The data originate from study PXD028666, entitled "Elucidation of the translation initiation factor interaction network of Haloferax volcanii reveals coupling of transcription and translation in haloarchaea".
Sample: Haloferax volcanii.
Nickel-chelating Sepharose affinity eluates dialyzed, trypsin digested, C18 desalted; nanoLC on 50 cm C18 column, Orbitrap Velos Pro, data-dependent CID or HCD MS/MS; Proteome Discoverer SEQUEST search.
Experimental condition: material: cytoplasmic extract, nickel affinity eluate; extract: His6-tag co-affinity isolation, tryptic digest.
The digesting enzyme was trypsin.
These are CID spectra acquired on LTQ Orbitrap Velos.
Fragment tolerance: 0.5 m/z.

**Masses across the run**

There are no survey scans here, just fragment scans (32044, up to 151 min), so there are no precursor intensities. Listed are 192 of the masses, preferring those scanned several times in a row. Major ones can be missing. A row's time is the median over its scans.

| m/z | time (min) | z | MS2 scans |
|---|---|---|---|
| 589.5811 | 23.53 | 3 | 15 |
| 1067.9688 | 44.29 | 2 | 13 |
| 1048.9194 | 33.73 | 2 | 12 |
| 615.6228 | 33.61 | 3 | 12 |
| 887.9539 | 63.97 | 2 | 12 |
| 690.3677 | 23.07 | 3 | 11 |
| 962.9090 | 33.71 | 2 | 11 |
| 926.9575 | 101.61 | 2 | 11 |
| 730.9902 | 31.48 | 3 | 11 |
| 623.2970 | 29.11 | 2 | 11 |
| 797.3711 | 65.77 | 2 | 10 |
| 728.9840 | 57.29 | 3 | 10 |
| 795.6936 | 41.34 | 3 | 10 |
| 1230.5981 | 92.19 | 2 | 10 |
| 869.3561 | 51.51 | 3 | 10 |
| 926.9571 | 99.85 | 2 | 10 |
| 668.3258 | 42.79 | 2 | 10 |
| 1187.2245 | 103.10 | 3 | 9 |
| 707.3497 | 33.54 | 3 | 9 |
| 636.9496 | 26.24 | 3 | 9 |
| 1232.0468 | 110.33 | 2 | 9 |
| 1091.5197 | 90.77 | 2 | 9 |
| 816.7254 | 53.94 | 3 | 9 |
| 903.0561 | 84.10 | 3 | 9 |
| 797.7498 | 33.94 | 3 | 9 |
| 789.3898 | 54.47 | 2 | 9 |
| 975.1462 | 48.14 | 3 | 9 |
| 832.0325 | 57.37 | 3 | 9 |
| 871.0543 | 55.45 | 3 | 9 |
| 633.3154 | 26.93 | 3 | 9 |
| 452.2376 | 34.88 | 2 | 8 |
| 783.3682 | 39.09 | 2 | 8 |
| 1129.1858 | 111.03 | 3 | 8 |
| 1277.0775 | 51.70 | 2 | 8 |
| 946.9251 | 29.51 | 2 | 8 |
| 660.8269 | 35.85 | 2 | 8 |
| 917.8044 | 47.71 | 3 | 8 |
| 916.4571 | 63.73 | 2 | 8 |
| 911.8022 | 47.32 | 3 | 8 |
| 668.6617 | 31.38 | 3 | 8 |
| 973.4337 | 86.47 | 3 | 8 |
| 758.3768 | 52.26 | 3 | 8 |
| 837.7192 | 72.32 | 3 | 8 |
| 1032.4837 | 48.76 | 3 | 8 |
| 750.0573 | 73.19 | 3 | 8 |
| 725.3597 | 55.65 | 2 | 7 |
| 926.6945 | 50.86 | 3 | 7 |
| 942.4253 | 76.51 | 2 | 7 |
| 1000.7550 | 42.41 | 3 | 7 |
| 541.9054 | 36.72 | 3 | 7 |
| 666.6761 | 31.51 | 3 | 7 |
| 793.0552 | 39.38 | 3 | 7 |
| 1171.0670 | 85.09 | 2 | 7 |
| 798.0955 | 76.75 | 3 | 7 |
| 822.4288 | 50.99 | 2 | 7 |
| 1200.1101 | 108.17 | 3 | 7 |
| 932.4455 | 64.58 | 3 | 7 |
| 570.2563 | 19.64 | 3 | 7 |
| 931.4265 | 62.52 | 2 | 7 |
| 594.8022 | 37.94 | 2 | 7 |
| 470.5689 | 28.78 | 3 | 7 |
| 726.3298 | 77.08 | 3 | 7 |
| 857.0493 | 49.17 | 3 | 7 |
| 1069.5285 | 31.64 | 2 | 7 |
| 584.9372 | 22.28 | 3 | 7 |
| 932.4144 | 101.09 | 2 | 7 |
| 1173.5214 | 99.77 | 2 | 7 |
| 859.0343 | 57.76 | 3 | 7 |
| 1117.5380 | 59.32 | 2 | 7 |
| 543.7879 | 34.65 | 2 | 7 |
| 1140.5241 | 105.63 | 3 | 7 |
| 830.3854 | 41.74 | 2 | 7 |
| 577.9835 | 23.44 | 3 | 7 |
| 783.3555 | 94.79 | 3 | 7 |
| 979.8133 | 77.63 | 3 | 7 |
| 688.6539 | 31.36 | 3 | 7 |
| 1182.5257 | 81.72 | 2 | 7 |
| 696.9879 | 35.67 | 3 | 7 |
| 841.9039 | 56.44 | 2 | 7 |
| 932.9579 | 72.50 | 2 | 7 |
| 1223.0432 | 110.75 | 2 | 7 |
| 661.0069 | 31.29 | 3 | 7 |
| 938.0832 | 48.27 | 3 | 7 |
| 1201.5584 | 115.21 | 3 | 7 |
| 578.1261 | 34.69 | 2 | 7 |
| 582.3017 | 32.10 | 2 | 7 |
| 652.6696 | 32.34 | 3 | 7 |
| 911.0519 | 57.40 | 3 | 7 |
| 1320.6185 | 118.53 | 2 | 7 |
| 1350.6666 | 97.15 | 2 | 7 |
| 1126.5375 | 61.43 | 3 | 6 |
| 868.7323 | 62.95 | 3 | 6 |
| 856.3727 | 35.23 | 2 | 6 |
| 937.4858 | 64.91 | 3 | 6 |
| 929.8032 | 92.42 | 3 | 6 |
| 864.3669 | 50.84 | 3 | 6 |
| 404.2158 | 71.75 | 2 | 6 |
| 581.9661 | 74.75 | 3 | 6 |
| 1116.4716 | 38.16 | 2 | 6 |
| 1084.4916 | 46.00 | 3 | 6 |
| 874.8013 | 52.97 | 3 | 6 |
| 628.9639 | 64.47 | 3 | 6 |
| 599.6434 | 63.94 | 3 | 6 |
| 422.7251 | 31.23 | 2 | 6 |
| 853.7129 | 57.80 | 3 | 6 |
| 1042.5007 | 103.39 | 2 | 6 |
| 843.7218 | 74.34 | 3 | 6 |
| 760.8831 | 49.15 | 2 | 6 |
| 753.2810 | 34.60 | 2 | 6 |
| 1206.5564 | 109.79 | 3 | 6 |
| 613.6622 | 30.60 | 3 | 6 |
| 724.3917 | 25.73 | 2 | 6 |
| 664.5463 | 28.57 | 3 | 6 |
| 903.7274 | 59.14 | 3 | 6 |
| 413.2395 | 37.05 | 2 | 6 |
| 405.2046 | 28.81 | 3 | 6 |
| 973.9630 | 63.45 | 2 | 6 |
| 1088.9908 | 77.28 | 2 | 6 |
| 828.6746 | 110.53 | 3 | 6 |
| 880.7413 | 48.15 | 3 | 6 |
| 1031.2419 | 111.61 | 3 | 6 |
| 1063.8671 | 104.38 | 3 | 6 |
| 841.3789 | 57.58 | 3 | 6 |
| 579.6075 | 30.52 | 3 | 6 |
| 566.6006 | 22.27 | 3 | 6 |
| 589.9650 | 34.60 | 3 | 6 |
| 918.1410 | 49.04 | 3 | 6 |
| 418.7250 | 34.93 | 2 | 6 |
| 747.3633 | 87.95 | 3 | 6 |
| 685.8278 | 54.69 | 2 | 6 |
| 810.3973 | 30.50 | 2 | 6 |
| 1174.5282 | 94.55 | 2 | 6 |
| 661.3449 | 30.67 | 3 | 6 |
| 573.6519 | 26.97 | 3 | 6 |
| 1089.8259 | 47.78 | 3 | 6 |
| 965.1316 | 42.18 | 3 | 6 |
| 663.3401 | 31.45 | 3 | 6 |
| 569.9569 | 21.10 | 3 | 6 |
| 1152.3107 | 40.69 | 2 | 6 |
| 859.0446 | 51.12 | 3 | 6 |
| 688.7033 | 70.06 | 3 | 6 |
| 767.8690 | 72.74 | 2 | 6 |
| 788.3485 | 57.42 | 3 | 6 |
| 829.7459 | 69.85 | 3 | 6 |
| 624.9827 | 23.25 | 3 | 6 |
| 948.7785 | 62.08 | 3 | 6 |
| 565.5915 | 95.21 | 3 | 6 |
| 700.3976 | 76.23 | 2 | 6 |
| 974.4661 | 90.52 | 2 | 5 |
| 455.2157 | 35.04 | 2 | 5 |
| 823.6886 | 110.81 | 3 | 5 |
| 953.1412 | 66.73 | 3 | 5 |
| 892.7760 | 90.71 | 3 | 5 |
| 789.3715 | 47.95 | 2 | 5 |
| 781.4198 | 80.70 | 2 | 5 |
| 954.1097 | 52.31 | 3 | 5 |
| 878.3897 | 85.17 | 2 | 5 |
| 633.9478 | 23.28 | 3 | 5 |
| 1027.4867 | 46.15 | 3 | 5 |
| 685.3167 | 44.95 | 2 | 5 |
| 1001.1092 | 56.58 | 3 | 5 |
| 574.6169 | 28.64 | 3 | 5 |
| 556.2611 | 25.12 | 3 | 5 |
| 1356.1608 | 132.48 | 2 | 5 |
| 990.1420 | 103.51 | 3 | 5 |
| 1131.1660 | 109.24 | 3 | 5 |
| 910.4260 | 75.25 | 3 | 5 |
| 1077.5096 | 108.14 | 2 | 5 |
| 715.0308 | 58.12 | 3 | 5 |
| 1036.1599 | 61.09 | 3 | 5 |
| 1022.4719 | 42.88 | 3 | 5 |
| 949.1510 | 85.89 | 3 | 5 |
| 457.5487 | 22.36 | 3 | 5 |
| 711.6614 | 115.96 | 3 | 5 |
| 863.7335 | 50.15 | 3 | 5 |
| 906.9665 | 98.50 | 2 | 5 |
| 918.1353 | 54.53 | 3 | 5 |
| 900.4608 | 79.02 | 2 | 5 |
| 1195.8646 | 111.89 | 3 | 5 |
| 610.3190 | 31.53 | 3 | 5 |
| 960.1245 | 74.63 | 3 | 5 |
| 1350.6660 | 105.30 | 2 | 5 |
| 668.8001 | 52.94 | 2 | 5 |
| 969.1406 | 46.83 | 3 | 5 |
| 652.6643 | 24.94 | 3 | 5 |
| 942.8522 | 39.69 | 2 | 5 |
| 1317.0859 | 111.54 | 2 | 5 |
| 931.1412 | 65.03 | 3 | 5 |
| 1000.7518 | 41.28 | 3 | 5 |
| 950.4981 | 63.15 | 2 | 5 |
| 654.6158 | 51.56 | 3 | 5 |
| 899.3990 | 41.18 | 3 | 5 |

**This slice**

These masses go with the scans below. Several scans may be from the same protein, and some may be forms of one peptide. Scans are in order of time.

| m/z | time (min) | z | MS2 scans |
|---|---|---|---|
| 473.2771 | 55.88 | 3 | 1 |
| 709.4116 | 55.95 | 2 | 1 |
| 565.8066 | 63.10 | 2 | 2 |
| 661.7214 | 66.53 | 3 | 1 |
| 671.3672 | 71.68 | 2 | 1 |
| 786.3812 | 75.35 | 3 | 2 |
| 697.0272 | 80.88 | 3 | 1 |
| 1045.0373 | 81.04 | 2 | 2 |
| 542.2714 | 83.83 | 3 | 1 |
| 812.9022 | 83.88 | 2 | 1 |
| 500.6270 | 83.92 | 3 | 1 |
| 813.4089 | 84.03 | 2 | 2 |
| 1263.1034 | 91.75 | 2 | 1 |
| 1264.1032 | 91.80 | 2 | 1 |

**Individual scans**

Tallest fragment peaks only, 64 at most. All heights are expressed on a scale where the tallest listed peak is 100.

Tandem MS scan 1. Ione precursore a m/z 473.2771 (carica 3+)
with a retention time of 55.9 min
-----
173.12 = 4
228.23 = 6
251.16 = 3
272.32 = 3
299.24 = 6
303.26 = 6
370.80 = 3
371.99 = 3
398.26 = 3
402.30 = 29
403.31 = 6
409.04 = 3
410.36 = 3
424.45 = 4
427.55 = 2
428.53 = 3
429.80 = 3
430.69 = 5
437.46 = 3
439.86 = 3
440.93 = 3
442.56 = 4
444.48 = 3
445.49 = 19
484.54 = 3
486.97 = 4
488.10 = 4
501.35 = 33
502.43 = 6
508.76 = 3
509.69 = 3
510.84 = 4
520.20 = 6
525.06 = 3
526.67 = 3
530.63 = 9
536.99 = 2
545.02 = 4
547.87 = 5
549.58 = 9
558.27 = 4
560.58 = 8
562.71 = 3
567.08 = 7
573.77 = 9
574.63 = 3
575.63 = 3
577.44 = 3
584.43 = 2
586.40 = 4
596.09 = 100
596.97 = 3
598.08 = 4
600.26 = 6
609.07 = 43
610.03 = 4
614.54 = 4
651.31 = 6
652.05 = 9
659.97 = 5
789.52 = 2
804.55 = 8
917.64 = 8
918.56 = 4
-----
Suggested sequence: VQAVKDYIVVQR
Probability correct: 99%
Peak identities: 228.23 = b2 | 299.24 = b3 | 303.26 = y2 | 398.26 = b4 | 402.30 = y3 | 403.31 = y3 iso1 | 501.35 = y4 | 502.43 = y4 iso1 | 510.84 = y8^2 | 549.58 = b10-H2O^2 | 560.58 = y9^2 | 596.09 = y10^2 | 614.54 = y5 | 659.97 = y11^2 | 804.55 = b7 | 917.64 = b8 | 918.56 = b8 iso1

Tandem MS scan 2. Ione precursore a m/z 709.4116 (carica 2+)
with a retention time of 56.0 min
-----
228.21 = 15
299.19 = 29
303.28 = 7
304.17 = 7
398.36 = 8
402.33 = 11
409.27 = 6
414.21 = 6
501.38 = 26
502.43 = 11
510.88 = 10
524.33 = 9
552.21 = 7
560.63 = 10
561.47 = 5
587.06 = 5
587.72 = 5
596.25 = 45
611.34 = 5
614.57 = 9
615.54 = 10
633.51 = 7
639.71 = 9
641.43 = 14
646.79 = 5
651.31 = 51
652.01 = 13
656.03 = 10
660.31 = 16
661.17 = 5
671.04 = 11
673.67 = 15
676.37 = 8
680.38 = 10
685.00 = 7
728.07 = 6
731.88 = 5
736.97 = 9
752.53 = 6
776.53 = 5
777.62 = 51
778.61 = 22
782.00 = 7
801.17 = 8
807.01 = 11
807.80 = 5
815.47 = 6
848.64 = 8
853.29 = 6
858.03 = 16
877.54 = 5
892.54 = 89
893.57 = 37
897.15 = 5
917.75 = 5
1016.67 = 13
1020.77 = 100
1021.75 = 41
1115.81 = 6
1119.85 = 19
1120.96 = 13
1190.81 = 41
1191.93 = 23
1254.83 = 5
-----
The same neutral mass as scan 1, in a different charge state and at about the same time. Recurring here: scan 1's b4, y2, y3, y4, y5, y8^2, y9^2 and y10^2.
Suggested sequence: VQAVKDYIVVQR
Probability correct: 99%
Peak identities: 228.21 = b2 | 299.19 = b3 | 303.28 = y2 | 398.36 = b4 | 402.33 = y3 | 501.38 = y4 | 502.43 = y4 iso1 | 510.88 = y8^2 | 560.63 = y9^2 | 596.25 = y10^2 | 614.57 = y5 | 641.43 = b6 | 776.53 = a7 | 777.62 = y6 | 778.61 = y6 iso1 | 892.54 = y7 | 893.57 = y7 iso1 | 1016.67 = b9 | 1020.77 = y8 | 1021.75 = y8 iso1 | 1115.81 = b10 | 1119.85 = y9 | 1120.96 = y9 iso1 | 1190.81 = y10 | 1191.93 = y10 iso1

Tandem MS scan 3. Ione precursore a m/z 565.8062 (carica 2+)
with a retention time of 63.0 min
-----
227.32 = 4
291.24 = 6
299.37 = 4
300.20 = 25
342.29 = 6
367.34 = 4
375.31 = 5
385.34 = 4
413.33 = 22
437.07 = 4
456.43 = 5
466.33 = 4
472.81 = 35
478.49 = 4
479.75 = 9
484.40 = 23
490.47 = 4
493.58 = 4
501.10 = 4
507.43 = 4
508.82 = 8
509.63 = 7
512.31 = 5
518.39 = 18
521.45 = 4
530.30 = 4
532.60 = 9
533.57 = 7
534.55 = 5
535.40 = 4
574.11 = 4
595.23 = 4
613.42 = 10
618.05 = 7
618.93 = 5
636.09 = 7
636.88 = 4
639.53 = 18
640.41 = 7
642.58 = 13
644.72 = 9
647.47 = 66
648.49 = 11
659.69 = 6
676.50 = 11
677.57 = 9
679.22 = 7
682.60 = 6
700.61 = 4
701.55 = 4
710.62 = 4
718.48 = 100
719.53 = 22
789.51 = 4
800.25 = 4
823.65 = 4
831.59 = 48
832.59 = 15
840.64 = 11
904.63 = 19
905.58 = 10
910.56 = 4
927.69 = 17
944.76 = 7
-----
Suggested sequence: ADILAENLSGK
Probability correct: 99%
Peak identities: 291.24 = y3 | 300.20 = b3 | 385.34 = a4 | 413.33 = b4 | 456.43 = a5 | 466.33 = b5-H2O | 472.81 = y9^2 | 484.40 = b5 | 518.39 = y5 | 613.42 = b6 | 647.47 = y6 | 648.49 = y6 iso1 | 718.48 = y7 | 719.53 = y7 iso1 | 831.59 = y8 | 832.59 = y8 iso1 | 840.64 = b8 | 910.56 = b9-NH3 | 927.69 = b9 or y9-NH3 | 944.76 = y9

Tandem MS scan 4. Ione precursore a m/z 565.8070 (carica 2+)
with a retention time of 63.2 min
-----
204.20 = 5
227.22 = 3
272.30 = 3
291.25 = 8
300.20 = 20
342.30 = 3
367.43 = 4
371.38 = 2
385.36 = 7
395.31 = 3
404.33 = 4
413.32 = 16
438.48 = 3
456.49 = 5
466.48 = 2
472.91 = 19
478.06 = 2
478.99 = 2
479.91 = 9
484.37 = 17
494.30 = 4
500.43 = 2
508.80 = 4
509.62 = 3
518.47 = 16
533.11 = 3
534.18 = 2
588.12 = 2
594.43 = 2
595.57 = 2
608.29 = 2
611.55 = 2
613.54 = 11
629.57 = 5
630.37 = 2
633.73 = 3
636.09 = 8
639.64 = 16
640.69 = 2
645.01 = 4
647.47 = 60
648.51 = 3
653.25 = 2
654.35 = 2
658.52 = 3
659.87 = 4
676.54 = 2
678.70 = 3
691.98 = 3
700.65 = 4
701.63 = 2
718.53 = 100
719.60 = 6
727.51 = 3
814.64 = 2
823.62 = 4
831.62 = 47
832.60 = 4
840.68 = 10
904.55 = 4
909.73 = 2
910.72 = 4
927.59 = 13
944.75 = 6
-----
The same precursor as scan 3 and at about the same time. Recurring here: scan 3's b8, y3, y5, y6, y7, y8, y9 and y9^2.
Suggested sequence: ADILAENLSGK
Probability correct: 99%
Peak identities: 204.20 = y2 | 272.30 = a3 | 291.25 = y3 | 300.20 = b3 | 385.36 = a4 | 395.31 = b4-H2O | 404.33 = y4 | 413.32 = b4 | 472.91 = y9^2 | 484.37 = b5 | 500.43 = y5-H2O | 518.47 = y5 | 613.54 = b6 | 647.47 = y6 | 648.51 = y6 iso1 | 718.53 = y7 | 719.60 = y7 iso1 | 727.51 = b7 | 814.64 = y8-NH3 | 823.62 = b8-NH3 | 831.62 = y8 | 832.60 = y8 iso1 | 840.68 = b8 | 927.59 = b9 | 944.75 = y9

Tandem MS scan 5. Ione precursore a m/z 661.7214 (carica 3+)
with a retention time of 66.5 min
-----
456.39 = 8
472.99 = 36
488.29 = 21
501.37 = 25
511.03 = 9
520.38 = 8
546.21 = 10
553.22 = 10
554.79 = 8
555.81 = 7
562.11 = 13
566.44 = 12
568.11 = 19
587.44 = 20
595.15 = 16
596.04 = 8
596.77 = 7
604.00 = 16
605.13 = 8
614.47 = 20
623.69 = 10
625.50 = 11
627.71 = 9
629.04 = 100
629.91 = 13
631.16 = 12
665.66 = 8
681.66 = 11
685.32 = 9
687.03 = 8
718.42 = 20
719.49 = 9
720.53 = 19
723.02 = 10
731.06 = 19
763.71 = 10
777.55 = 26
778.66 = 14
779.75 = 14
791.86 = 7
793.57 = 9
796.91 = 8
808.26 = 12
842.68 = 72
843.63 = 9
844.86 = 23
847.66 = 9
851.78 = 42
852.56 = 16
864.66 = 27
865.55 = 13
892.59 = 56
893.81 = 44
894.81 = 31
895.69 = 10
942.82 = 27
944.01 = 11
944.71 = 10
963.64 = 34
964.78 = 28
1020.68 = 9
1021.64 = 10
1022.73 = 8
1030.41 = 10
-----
Compared with scan 1, the neutral mass is about 565.33 Da heavier. Recurring here: that scan's y4, y5 and y8^2. Shifted by that mass, divided by the ion's charge: that scan's b2 to 793.57 (b7 here), b3 to 864.66 (b8 here), b4 to 963.64 (b9 here), y11^2 to 942.82 (y16^2 here).
Suggested sequence: VPVNRVQAVKDYIVVQR
Probability correct: 99%
Peak identities: 501.37 = y4 | 511.03 = y8^2 | 566.44 = b5 | 596.77 = y15^3 | 604.00 = b11^2 or b16^3 | 614.47 = y5 | 629.04 = y16^3 | 777.55 = y6 | 778.66 = y6 iso1 | 791.86 = b14^2 | 793.57 = b7 | 864.66 = b8 | 865.55 = b8 iso1 | 892.59 = y7 | 942.82 = y16^2 | 963.64 = b9 | 1020.68 = y8

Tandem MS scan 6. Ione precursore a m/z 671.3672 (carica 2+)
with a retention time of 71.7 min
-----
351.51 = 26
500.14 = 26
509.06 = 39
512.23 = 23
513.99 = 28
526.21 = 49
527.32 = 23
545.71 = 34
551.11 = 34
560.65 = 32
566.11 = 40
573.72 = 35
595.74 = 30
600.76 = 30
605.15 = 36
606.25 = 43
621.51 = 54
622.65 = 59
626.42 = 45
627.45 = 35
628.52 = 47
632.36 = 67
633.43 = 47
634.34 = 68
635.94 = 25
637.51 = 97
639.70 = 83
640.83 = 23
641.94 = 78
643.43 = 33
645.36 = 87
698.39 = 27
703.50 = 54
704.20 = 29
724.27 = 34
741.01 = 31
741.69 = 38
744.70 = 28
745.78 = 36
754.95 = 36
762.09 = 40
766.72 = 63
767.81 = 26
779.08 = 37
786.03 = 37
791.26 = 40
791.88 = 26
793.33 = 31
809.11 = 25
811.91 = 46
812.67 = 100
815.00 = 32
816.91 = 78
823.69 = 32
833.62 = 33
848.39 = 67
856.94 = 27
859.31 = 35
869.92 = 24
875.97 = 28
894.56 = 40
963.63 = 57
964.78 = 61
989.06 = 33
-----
Suggested sequence: AVAHFLAGVVSRD
Probability correct: 99%
Peak identities: 526.21 = b5 | 527.32 = b5 iso1 | 551.11 = y10^2 | 632.36 = y6 | 635.94 = y12^2 | 703.50 = y7 | 963.63 = y9

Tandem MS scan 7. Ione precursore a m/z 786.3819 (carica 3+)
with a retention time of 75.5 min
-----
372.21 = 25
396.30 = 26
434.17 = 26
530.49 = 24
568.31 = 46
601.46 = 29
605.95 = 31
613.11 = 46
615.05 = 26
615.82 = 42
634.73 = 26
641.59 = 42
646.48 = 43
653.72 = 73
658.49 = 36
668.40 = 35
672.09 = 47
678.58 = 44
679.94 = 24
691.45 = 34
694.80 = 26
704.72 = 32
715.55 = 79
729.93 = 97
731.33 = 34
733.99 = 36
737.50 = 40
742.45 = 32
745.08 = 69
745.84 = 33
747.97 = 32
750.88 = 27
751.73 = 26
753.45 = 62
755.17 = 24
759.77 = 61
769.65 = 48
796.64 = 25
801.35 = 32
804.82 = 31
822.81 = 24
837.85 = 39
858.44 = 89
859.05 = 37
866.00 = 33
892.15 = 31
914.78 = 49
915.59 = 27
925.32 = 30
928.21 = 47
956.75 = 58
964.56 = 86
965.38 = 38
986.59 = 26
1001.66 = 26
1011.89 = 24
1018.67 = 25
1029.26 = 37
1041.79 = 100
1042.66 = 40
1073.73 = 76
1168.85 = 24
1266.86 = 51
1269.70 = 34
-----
Suggested sequence: no peptide assigned

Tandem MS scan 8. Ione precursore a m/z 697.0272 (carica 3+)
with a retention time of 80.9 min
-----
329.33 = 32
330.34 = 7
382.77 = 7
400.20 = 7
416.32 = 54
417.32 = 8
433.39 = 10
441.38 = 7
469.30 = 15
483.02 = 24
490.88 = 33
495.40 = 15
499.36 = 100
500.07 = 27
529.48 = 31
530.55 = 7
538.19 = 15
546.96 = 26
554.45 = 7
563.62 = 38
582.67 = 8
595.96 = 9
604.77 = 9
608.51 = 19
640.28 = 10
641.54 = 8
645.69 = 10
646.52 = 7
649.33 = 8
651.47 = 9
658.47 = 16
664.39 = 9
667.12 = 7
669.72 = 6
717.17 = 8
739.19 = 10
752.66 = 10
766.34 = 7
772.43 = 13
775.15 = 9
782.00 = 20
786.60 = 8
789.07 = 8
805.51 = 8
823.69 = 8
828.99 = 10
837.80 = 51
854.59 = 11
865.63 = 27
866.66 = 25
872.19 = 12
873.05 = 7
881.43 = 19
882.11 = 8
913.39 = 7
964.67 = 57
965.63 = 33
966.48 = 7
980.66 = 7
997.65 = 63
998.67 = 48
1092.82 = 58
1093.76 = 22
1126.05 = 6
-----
Suggested sequence: SGELHDLLVQPNEQISPGR
Probability correct: 99%
Peak identities: 329.33 = y3 | 416.32 = y4 | 417.32 = y4 iso1 | 433.39 = b8^2 | 483.02 = b9^2 | 499.36 = y9^2 | 529.48 = y5 | 530.55 = y5 iso1 | 546.96 = b10^2 | 554.45 = y10-H2O^2 | 563.62 = y10^2 | 649.33 = y17^3 | 669.72 = y12^2 | 786.60 = y7 | 837.80 = b15^2 | 865.63 = b8 | 872.19 = b16-H2O^2 | 881.43 = b16^2 | 964.67 = b9 | 965.63 = b9 iso1 | 980.66 = y9-NH3 | 997.65 = y9 | 998.67 = y9 iso1 | 1092.82 = b10 | 1093.76 = b10 iso1

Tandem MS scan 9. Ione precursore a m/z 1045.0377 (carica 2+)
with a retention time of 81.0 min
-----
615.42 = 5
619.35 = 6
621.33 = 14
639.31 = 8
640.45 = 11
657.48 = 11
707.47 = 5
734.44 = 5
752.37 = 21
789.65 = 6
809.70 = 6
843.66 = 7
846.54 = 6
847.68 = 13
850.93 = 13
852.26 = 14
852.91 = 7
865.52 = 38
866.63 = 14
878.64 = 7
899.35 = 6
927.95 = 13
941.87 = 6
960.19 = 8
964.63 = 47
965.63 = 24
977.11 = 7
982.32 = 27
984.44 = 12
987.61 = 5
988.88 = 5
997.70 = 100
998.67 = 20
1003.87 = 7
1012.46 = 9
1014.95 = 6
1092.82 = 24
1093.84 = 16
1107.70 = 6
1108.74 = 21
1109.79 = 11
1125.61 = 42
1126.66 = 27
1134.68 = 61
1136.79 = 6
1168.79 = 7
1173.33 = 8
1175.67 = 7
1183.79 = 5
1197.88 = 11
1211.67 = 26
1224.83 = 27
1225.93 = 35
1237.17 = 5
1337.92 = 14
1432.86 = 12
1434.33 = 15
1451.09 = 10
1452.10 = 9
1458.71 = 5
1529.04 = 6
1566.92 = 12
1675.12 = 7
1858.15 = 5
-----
Same neutral mass as scan 8, in a different charge state and at about the same time. Shared peaks include that scan's b8, b9, b10 and y9.
Suggested sequence: SGELHDLLVQPNEQISPGR
Probability correct: 90%
Peak identities: 621.33 = b6-H2O | 639.31 = b6 | 640.45 = y6-NH3 | 657.48 = y6 | 734.44 = b7-H2O | 752.37 = b7 | 847.68 = b8-H2O | 852.26 = y15^2 | 865.52 = b8 | 866.63 = b8 iso1 | 964.63 = b9 | 965.63 = b9 iso1 | 997.70 = y9 | 998.67 = y9 iso1 | 1092.82 = b10 | 1093.84 = b10 iso1 | 1107.70 = y10-H2O | 1108.74 = y10-NH3 | 1109.79 = y10-NH3 iso1 | 1125.61 = y10 | 1126.66 = y10 iso1 | 1224.83 = y11 | 1337.92 = y12 | 1432.86 = b13 | 1451.09 = y13 | 1452.10 = y13 iso1 | 1858.15 = b17

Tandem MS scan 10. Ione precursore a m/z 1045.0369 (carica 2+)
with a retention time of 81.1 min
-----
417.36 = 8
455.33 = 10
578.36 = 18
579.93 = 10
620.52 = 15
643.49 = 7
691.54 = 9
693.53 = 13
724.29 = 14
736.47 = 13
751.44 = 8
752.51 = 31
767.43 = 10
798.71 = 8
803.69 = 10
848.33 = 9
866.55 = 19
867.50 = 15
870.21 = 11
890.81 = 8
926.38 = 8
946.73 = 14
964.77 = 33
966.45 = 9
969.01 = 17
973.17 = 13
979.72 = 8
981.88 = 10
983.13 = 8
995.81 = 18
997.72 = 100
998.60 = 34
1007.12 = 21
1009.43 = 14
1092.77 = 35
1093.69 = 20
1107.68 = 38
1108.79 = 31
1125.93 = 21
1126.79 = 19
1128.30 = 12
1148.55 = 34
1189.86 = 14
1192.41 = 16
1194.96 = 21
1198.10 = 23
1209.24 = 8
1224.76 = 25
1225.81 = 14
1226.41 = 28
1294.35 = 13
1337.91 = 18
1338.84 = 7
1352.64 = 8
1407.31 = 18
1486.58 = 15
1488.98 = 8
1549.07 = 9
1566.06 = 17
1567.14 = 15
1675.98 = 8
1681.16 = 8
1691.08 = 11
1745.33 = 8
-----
Same neutral mass as scan 8, in a different charge state and at about the same time. Recurring here: scan 8's b9, b10 and y9.
Suggested sequence: SGELHDLLVQPNEQISPGR
Probability correct: 90%
Peak identities: 643.49 = b12-H2O^2 | 752.51 = b7 | 946.73 = b9-H2O | 964.77 = b9 | 973.17 = y17^2 | 979.72 = y9-H2O | 997.72 = y9 | 998.60 = y9 iso1 | 1092.77 = b10 | 1093.69 = b10 iso1 | 1189.86 = b11 | 1224.76 = y11 | 1225.81 = y11 iso1 | 1337.91 = y12 | 1338.84 = y12 iso1 | 1566.06 = y14 | 1567.14 = y14 iso1

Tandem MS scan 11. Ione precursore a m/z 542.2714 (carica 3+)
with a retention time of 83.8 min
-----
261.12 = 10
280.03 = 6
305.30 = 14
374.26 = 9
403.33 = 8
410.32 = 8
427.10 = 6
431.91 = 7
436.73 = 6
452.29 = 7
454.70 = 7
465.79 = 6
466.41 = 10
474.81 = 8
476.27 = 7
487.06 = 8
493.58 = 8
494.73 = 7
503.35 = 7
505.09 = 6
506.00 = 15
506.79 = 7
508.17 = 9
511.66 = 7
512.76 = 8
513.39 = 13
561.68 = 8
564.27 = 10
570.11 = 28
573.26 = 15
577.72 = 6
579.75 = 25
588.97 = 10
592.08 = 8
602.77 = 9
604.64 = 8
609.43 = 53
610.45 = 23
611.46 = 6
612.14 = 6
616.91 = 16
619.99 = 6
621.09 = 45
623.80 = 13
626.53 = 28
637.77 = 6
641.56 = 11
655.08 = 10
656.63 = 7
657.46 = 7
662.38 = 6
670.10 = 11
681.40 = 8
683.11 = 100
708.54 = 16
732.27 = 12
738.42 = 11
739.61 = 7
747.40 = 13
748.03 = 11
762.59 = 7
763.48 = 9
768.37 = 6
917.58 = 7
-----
Suggested sequence: MELLDDSIVPEHAR
Probability correct: 99%
Peak identities: 261.12 = b2 | 305.30 = y5^2 | 374.26 = b3 | 570.11 = y10^2 | 609.43 = y5 | 610.45 = y5 iso1 | 626.53 = y11^2 | 681.40 = b12-H2O^2 | 683.11 = y12^2 | 708.54 = y6 | 747.40 = y13^2 | 917.58 = b8

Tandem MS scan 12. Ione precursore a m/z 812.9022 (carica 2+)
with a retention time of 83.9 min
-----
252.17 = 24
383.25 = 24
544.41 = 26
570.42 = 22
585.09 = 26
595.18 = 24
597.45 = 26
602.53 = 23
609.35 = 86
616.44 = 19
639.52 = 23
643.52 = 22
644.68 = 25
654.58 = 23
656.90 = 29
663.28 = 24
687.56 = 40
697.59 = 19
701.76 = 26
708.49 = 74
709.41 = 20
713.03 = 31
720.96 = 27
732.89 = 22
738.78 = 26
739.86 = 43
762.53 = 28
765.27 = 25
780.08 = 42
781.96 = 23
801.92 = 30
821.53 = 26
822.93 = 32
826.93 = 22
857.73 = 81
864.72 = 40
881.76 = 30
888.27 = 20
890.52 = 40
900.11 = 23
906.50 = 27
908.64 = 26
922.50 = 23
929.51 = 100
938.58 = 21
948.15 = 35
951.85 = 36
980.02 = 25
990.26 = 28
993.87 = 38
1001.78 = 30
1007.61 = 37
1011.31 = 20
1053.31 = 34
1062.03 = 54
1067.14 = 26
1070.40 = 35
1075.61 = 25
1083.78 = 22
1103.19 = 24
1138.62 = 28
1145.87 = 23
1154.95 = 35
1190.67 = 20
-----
Suggested sequence: MELLDDSIVPEHAR
Probability correct: 90%
Peak identities: 383.25 = y3 | 602.53 = b5 | 609.35 = y5 | 708.49 = y6 | 709.41 = y6 iso1 | 821.53 = y7 | 908.64 = y8 | 1138.62 = y10

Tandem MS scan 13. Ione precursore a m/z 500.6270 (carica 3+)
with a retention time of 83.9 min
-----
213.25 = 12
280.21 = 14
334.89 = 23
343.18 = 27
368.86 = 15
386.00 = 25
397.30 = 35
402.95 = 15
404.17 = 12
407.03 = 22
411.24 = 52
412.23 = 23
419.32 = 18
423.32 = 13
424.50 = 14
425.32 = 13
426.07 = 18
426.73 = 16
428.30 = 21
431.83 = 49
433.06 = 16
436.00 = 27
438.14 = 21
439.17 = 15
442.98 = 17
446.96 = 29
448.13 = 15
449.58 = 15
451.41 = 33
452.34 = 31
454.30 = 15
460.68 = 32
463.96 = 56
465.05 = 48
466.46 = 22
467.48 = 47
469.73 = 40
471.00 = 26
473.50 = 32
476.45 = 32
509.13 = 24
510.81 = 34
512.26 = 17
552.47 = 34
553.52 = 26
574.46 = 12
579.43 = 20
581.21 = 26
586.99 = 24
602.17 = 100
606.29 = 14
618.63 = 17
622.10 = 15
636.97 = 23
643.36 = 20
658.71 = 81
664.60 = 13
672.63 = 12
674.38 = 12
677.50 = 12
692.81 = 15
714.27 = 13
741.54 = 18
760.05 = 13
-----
Suggested sequence: ALLVLAGPPEHLNR
Probability correct: 95%
Peak identities: 280.21 = b3-H2O | 397.30 = b4 | 431.83 = y7^2 | 460.68 = y8^2 | 552.47 = y10^2 | 602.17 = y11^2 | 606.29 = b12^2 | 658.71 = y12^2

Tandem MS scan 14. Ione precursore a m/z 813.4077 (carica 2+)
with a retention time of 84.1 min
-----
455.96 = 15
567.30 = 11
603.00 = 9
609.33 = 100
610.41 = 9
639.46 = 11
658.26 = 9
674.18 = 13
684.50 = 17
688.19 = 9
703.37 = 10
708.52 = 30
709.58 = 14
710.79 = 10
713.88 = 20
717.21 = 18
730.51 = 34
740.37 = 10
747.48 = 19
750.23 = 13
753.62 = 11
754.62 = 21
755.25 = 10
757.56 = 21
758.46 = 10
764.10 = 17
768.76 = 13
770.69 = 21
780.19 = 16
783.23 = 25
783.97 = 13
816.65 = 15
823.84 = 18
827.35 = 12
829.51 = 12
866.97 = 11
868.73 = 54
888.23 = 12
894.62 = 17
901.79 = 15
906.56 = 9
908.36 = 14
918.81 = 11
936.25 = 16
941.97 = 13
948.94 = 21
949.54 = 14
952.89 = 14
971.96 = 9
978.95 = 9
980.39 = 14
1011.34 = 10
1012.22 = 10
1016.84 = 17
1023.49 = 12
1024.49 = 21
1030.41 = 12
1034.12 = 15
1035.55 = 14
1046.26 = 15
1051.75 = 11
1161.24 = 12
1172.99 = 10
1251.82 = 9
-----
Suggested sequence: MELLDDSIVPEHAR with an M+1 precursor
Probability correct: 50%
Competing matches: other (50%)
Peak identities: 609.33 = y5 | 610.41 = y5 iso1 | 708.52 = y6 | 709.58 = y6 iso1 | 747.48 = y13^2 | 908.36 = y8 | 1023.49 = y9 | 1251.82 = y11

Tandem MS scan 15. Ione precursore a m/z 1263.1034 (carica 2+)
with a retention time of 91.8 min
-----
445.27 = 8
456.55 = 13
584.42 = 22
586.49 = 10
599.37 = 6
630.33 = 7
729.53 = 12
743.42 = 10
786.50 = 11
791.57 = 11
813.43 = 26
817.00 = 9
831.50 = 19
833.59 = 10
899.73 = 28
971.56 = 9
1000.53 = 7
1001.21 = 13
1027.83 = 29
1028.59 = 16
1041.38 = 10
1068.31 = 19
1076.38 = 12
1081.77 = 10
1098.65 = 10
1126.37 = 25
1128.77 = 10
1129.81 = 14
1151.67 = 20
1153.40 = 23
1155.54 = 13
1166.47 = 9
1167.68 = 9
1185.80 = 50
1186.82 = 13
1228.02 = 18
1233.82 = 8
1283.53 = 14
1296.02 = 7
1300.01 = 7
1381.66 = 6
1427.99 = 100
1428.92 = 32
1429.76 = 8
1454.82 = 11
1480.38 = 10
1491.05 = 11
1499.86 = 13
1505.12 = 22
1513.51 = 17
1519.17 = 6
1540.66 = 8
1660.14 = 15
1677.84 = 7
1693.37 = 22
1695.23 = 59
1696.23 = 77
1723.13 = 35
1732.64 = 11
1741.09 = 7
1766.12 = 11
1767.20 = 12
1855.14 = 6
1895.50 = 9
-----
Suggested sequence: ADEEADEAPAVELGTGASVEGAPLAR
Probability correct: 90%
Peak identities: 445.27 = b4 | 456.55 = y4 | 743.42 = b7-NH3 | 813.43 = b8-H2O | 831.50 = b8 | 899.73 = y9 | 971.56 = a10 | 1027.83 = y11 | 1041.38 = y22^2 | 1098.65 = b11 | 1128.77 = y12 | 1185.80 = y13 | 1186.82 = y13 iso1 | 1228.02 = y25^2 | 1427.99 = y15 | 1428.92 = y15 iso1 | 1695.23 = y18 | 1696.23 = y18 iso1 | 1766.12 = y19 | 1767.20 = y19 iso1

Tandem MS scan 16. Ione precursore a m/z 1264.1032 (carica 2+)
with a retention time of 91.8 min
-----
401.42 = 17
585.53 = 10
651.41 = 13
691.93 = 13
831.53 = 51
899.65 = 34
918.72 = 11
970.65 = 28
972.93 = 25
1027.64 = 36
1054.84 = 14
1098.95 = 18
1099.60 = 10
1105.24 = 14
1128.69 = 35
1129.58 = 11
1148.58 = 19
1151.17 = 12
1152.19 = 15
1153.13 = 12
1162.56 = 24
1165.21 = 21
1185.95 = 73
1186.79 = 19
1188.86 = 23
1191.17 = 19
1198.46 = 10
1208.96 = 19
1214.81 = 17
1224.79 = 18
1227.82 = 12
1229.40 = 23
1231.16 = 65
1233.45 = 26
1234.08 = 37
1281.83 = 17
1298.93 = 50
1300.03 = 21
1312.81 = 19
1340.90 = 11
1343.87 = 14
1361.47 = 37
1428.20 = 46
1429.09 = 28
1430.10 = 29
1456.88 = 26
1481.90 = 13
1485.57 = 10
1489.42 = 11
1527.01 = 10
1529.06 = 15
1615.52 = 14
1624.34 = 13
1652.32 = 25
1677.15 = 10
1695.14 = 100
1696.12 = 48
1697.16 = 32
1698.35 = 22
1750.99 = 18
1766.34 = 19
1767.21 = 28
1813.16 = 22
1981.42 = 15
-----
Suggested sequence: ADEEADEAPAVELGTGASVEGAPLAR with an M+2 precursor
Probability correct: 90%
Peak identities: 831.53 = b8 | 899.65 = y9 | 970.65 = y10 | 1027.64 = y11 | 1128.69 = y12 | 1129.58 = y12 iso1 | 1185.95 = y13 | 1186.79 = y13 iso1 | 1227.82 = b12 or y25^2 | 1281.83 = y14-NH3 | 1298.93 = y14 | 1300.03 = y14 iso1 | 1312.81 = a13 | 1340.90 = b13 | 1428.20 = y15 | 1429.09 = y15 iso1 | 1527.01 = y16 | 1677.15 = y18-H2O | 1695.14 = y18 | 1696.12 = y18 iso1 | 1766.34 = y19 | 1813.16 = b19

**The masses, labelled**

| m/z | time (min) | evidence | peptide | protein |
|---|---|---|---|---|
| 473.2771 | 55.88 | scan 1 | VQAVKDYIVVQR | PRC-barrel domain-containing protein (A0A558GE89) |
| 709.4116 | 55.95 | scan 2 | VQAVKDYIVVQR | PRC-barrel domain-containing protein (A0A558GE89) |
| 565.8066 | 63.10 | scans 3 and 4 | ADILAENLSGK | PRC-barrel domain-containing protein (A0A558GE89) |
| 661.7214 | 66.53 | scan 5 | VPVNRVQAVKDYIVVQR | PRC-barrel domain-containing protein (A0A558GE89) |
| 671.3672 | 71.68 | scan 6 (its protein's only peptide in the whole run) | AVAHFLAGVVSRD | hutG (rests on one peptide) |
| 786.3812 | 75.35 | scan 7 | unlabelled | - |
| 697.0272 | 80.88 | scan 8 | SGELHDLLVQPNEQISPGR | PRC-barrel domain-containing protein (A0A558GE89) |
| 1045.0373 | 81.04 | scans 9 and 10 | SGELHDLLVQPNEQISPGR | PRC-barrel domain-containing protein (A0A558GE89) |
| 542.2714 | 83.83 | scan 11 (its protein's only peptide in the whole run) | MELLDDSIVPEHAR | Acyl-CoA/acyl-ACP dehydrogenase (A0A8T5CUA6) (rests on one peptide) |
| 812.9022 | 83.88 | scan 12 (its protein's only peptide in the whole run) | MELLDDSIVPEHAR | Acyl-CoA/acyl-ACP dehydrogenase (A0A8T5CUA6) (rests on one peptide) |
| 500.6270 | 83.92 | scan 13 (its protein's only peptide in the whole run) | ALLVLAGPPEHLNR | cetZ1 (rests on one peptide) |
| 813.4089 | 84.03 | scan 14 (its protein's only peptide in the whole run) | MELLDDSIVPEHAR with an M+1 precursor (uncertain) | Acyl-CoA/acyl-ACP dehydrogenase (A0A8T5CUA6), if the peptide is right (rests on one peptide) |
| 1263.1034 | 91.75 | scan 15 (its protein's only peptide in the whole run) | ADEEADEAPAVELGTGASVEGAPLAR | Uncharacterized protein (A0A8T5C1L0) (rests on one peptide) |
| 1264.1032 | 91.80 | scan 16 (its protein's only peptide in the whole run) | ADEEADEAPAVELGTGASVEGAPLAR with an M+2 precursor | Uncharacterized protein (A0A8T5C1L0) (rests on one peptide) |

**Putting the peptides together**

- Scans 1, 2, 3, 4, 5, 8, 9 and 10: 4 peptides of PRC-barrel domain-containing protein (FQA18_03100, A0A558GE89). These scans cover residues 2-12, 34-52 and 65-81 of its 81 residues.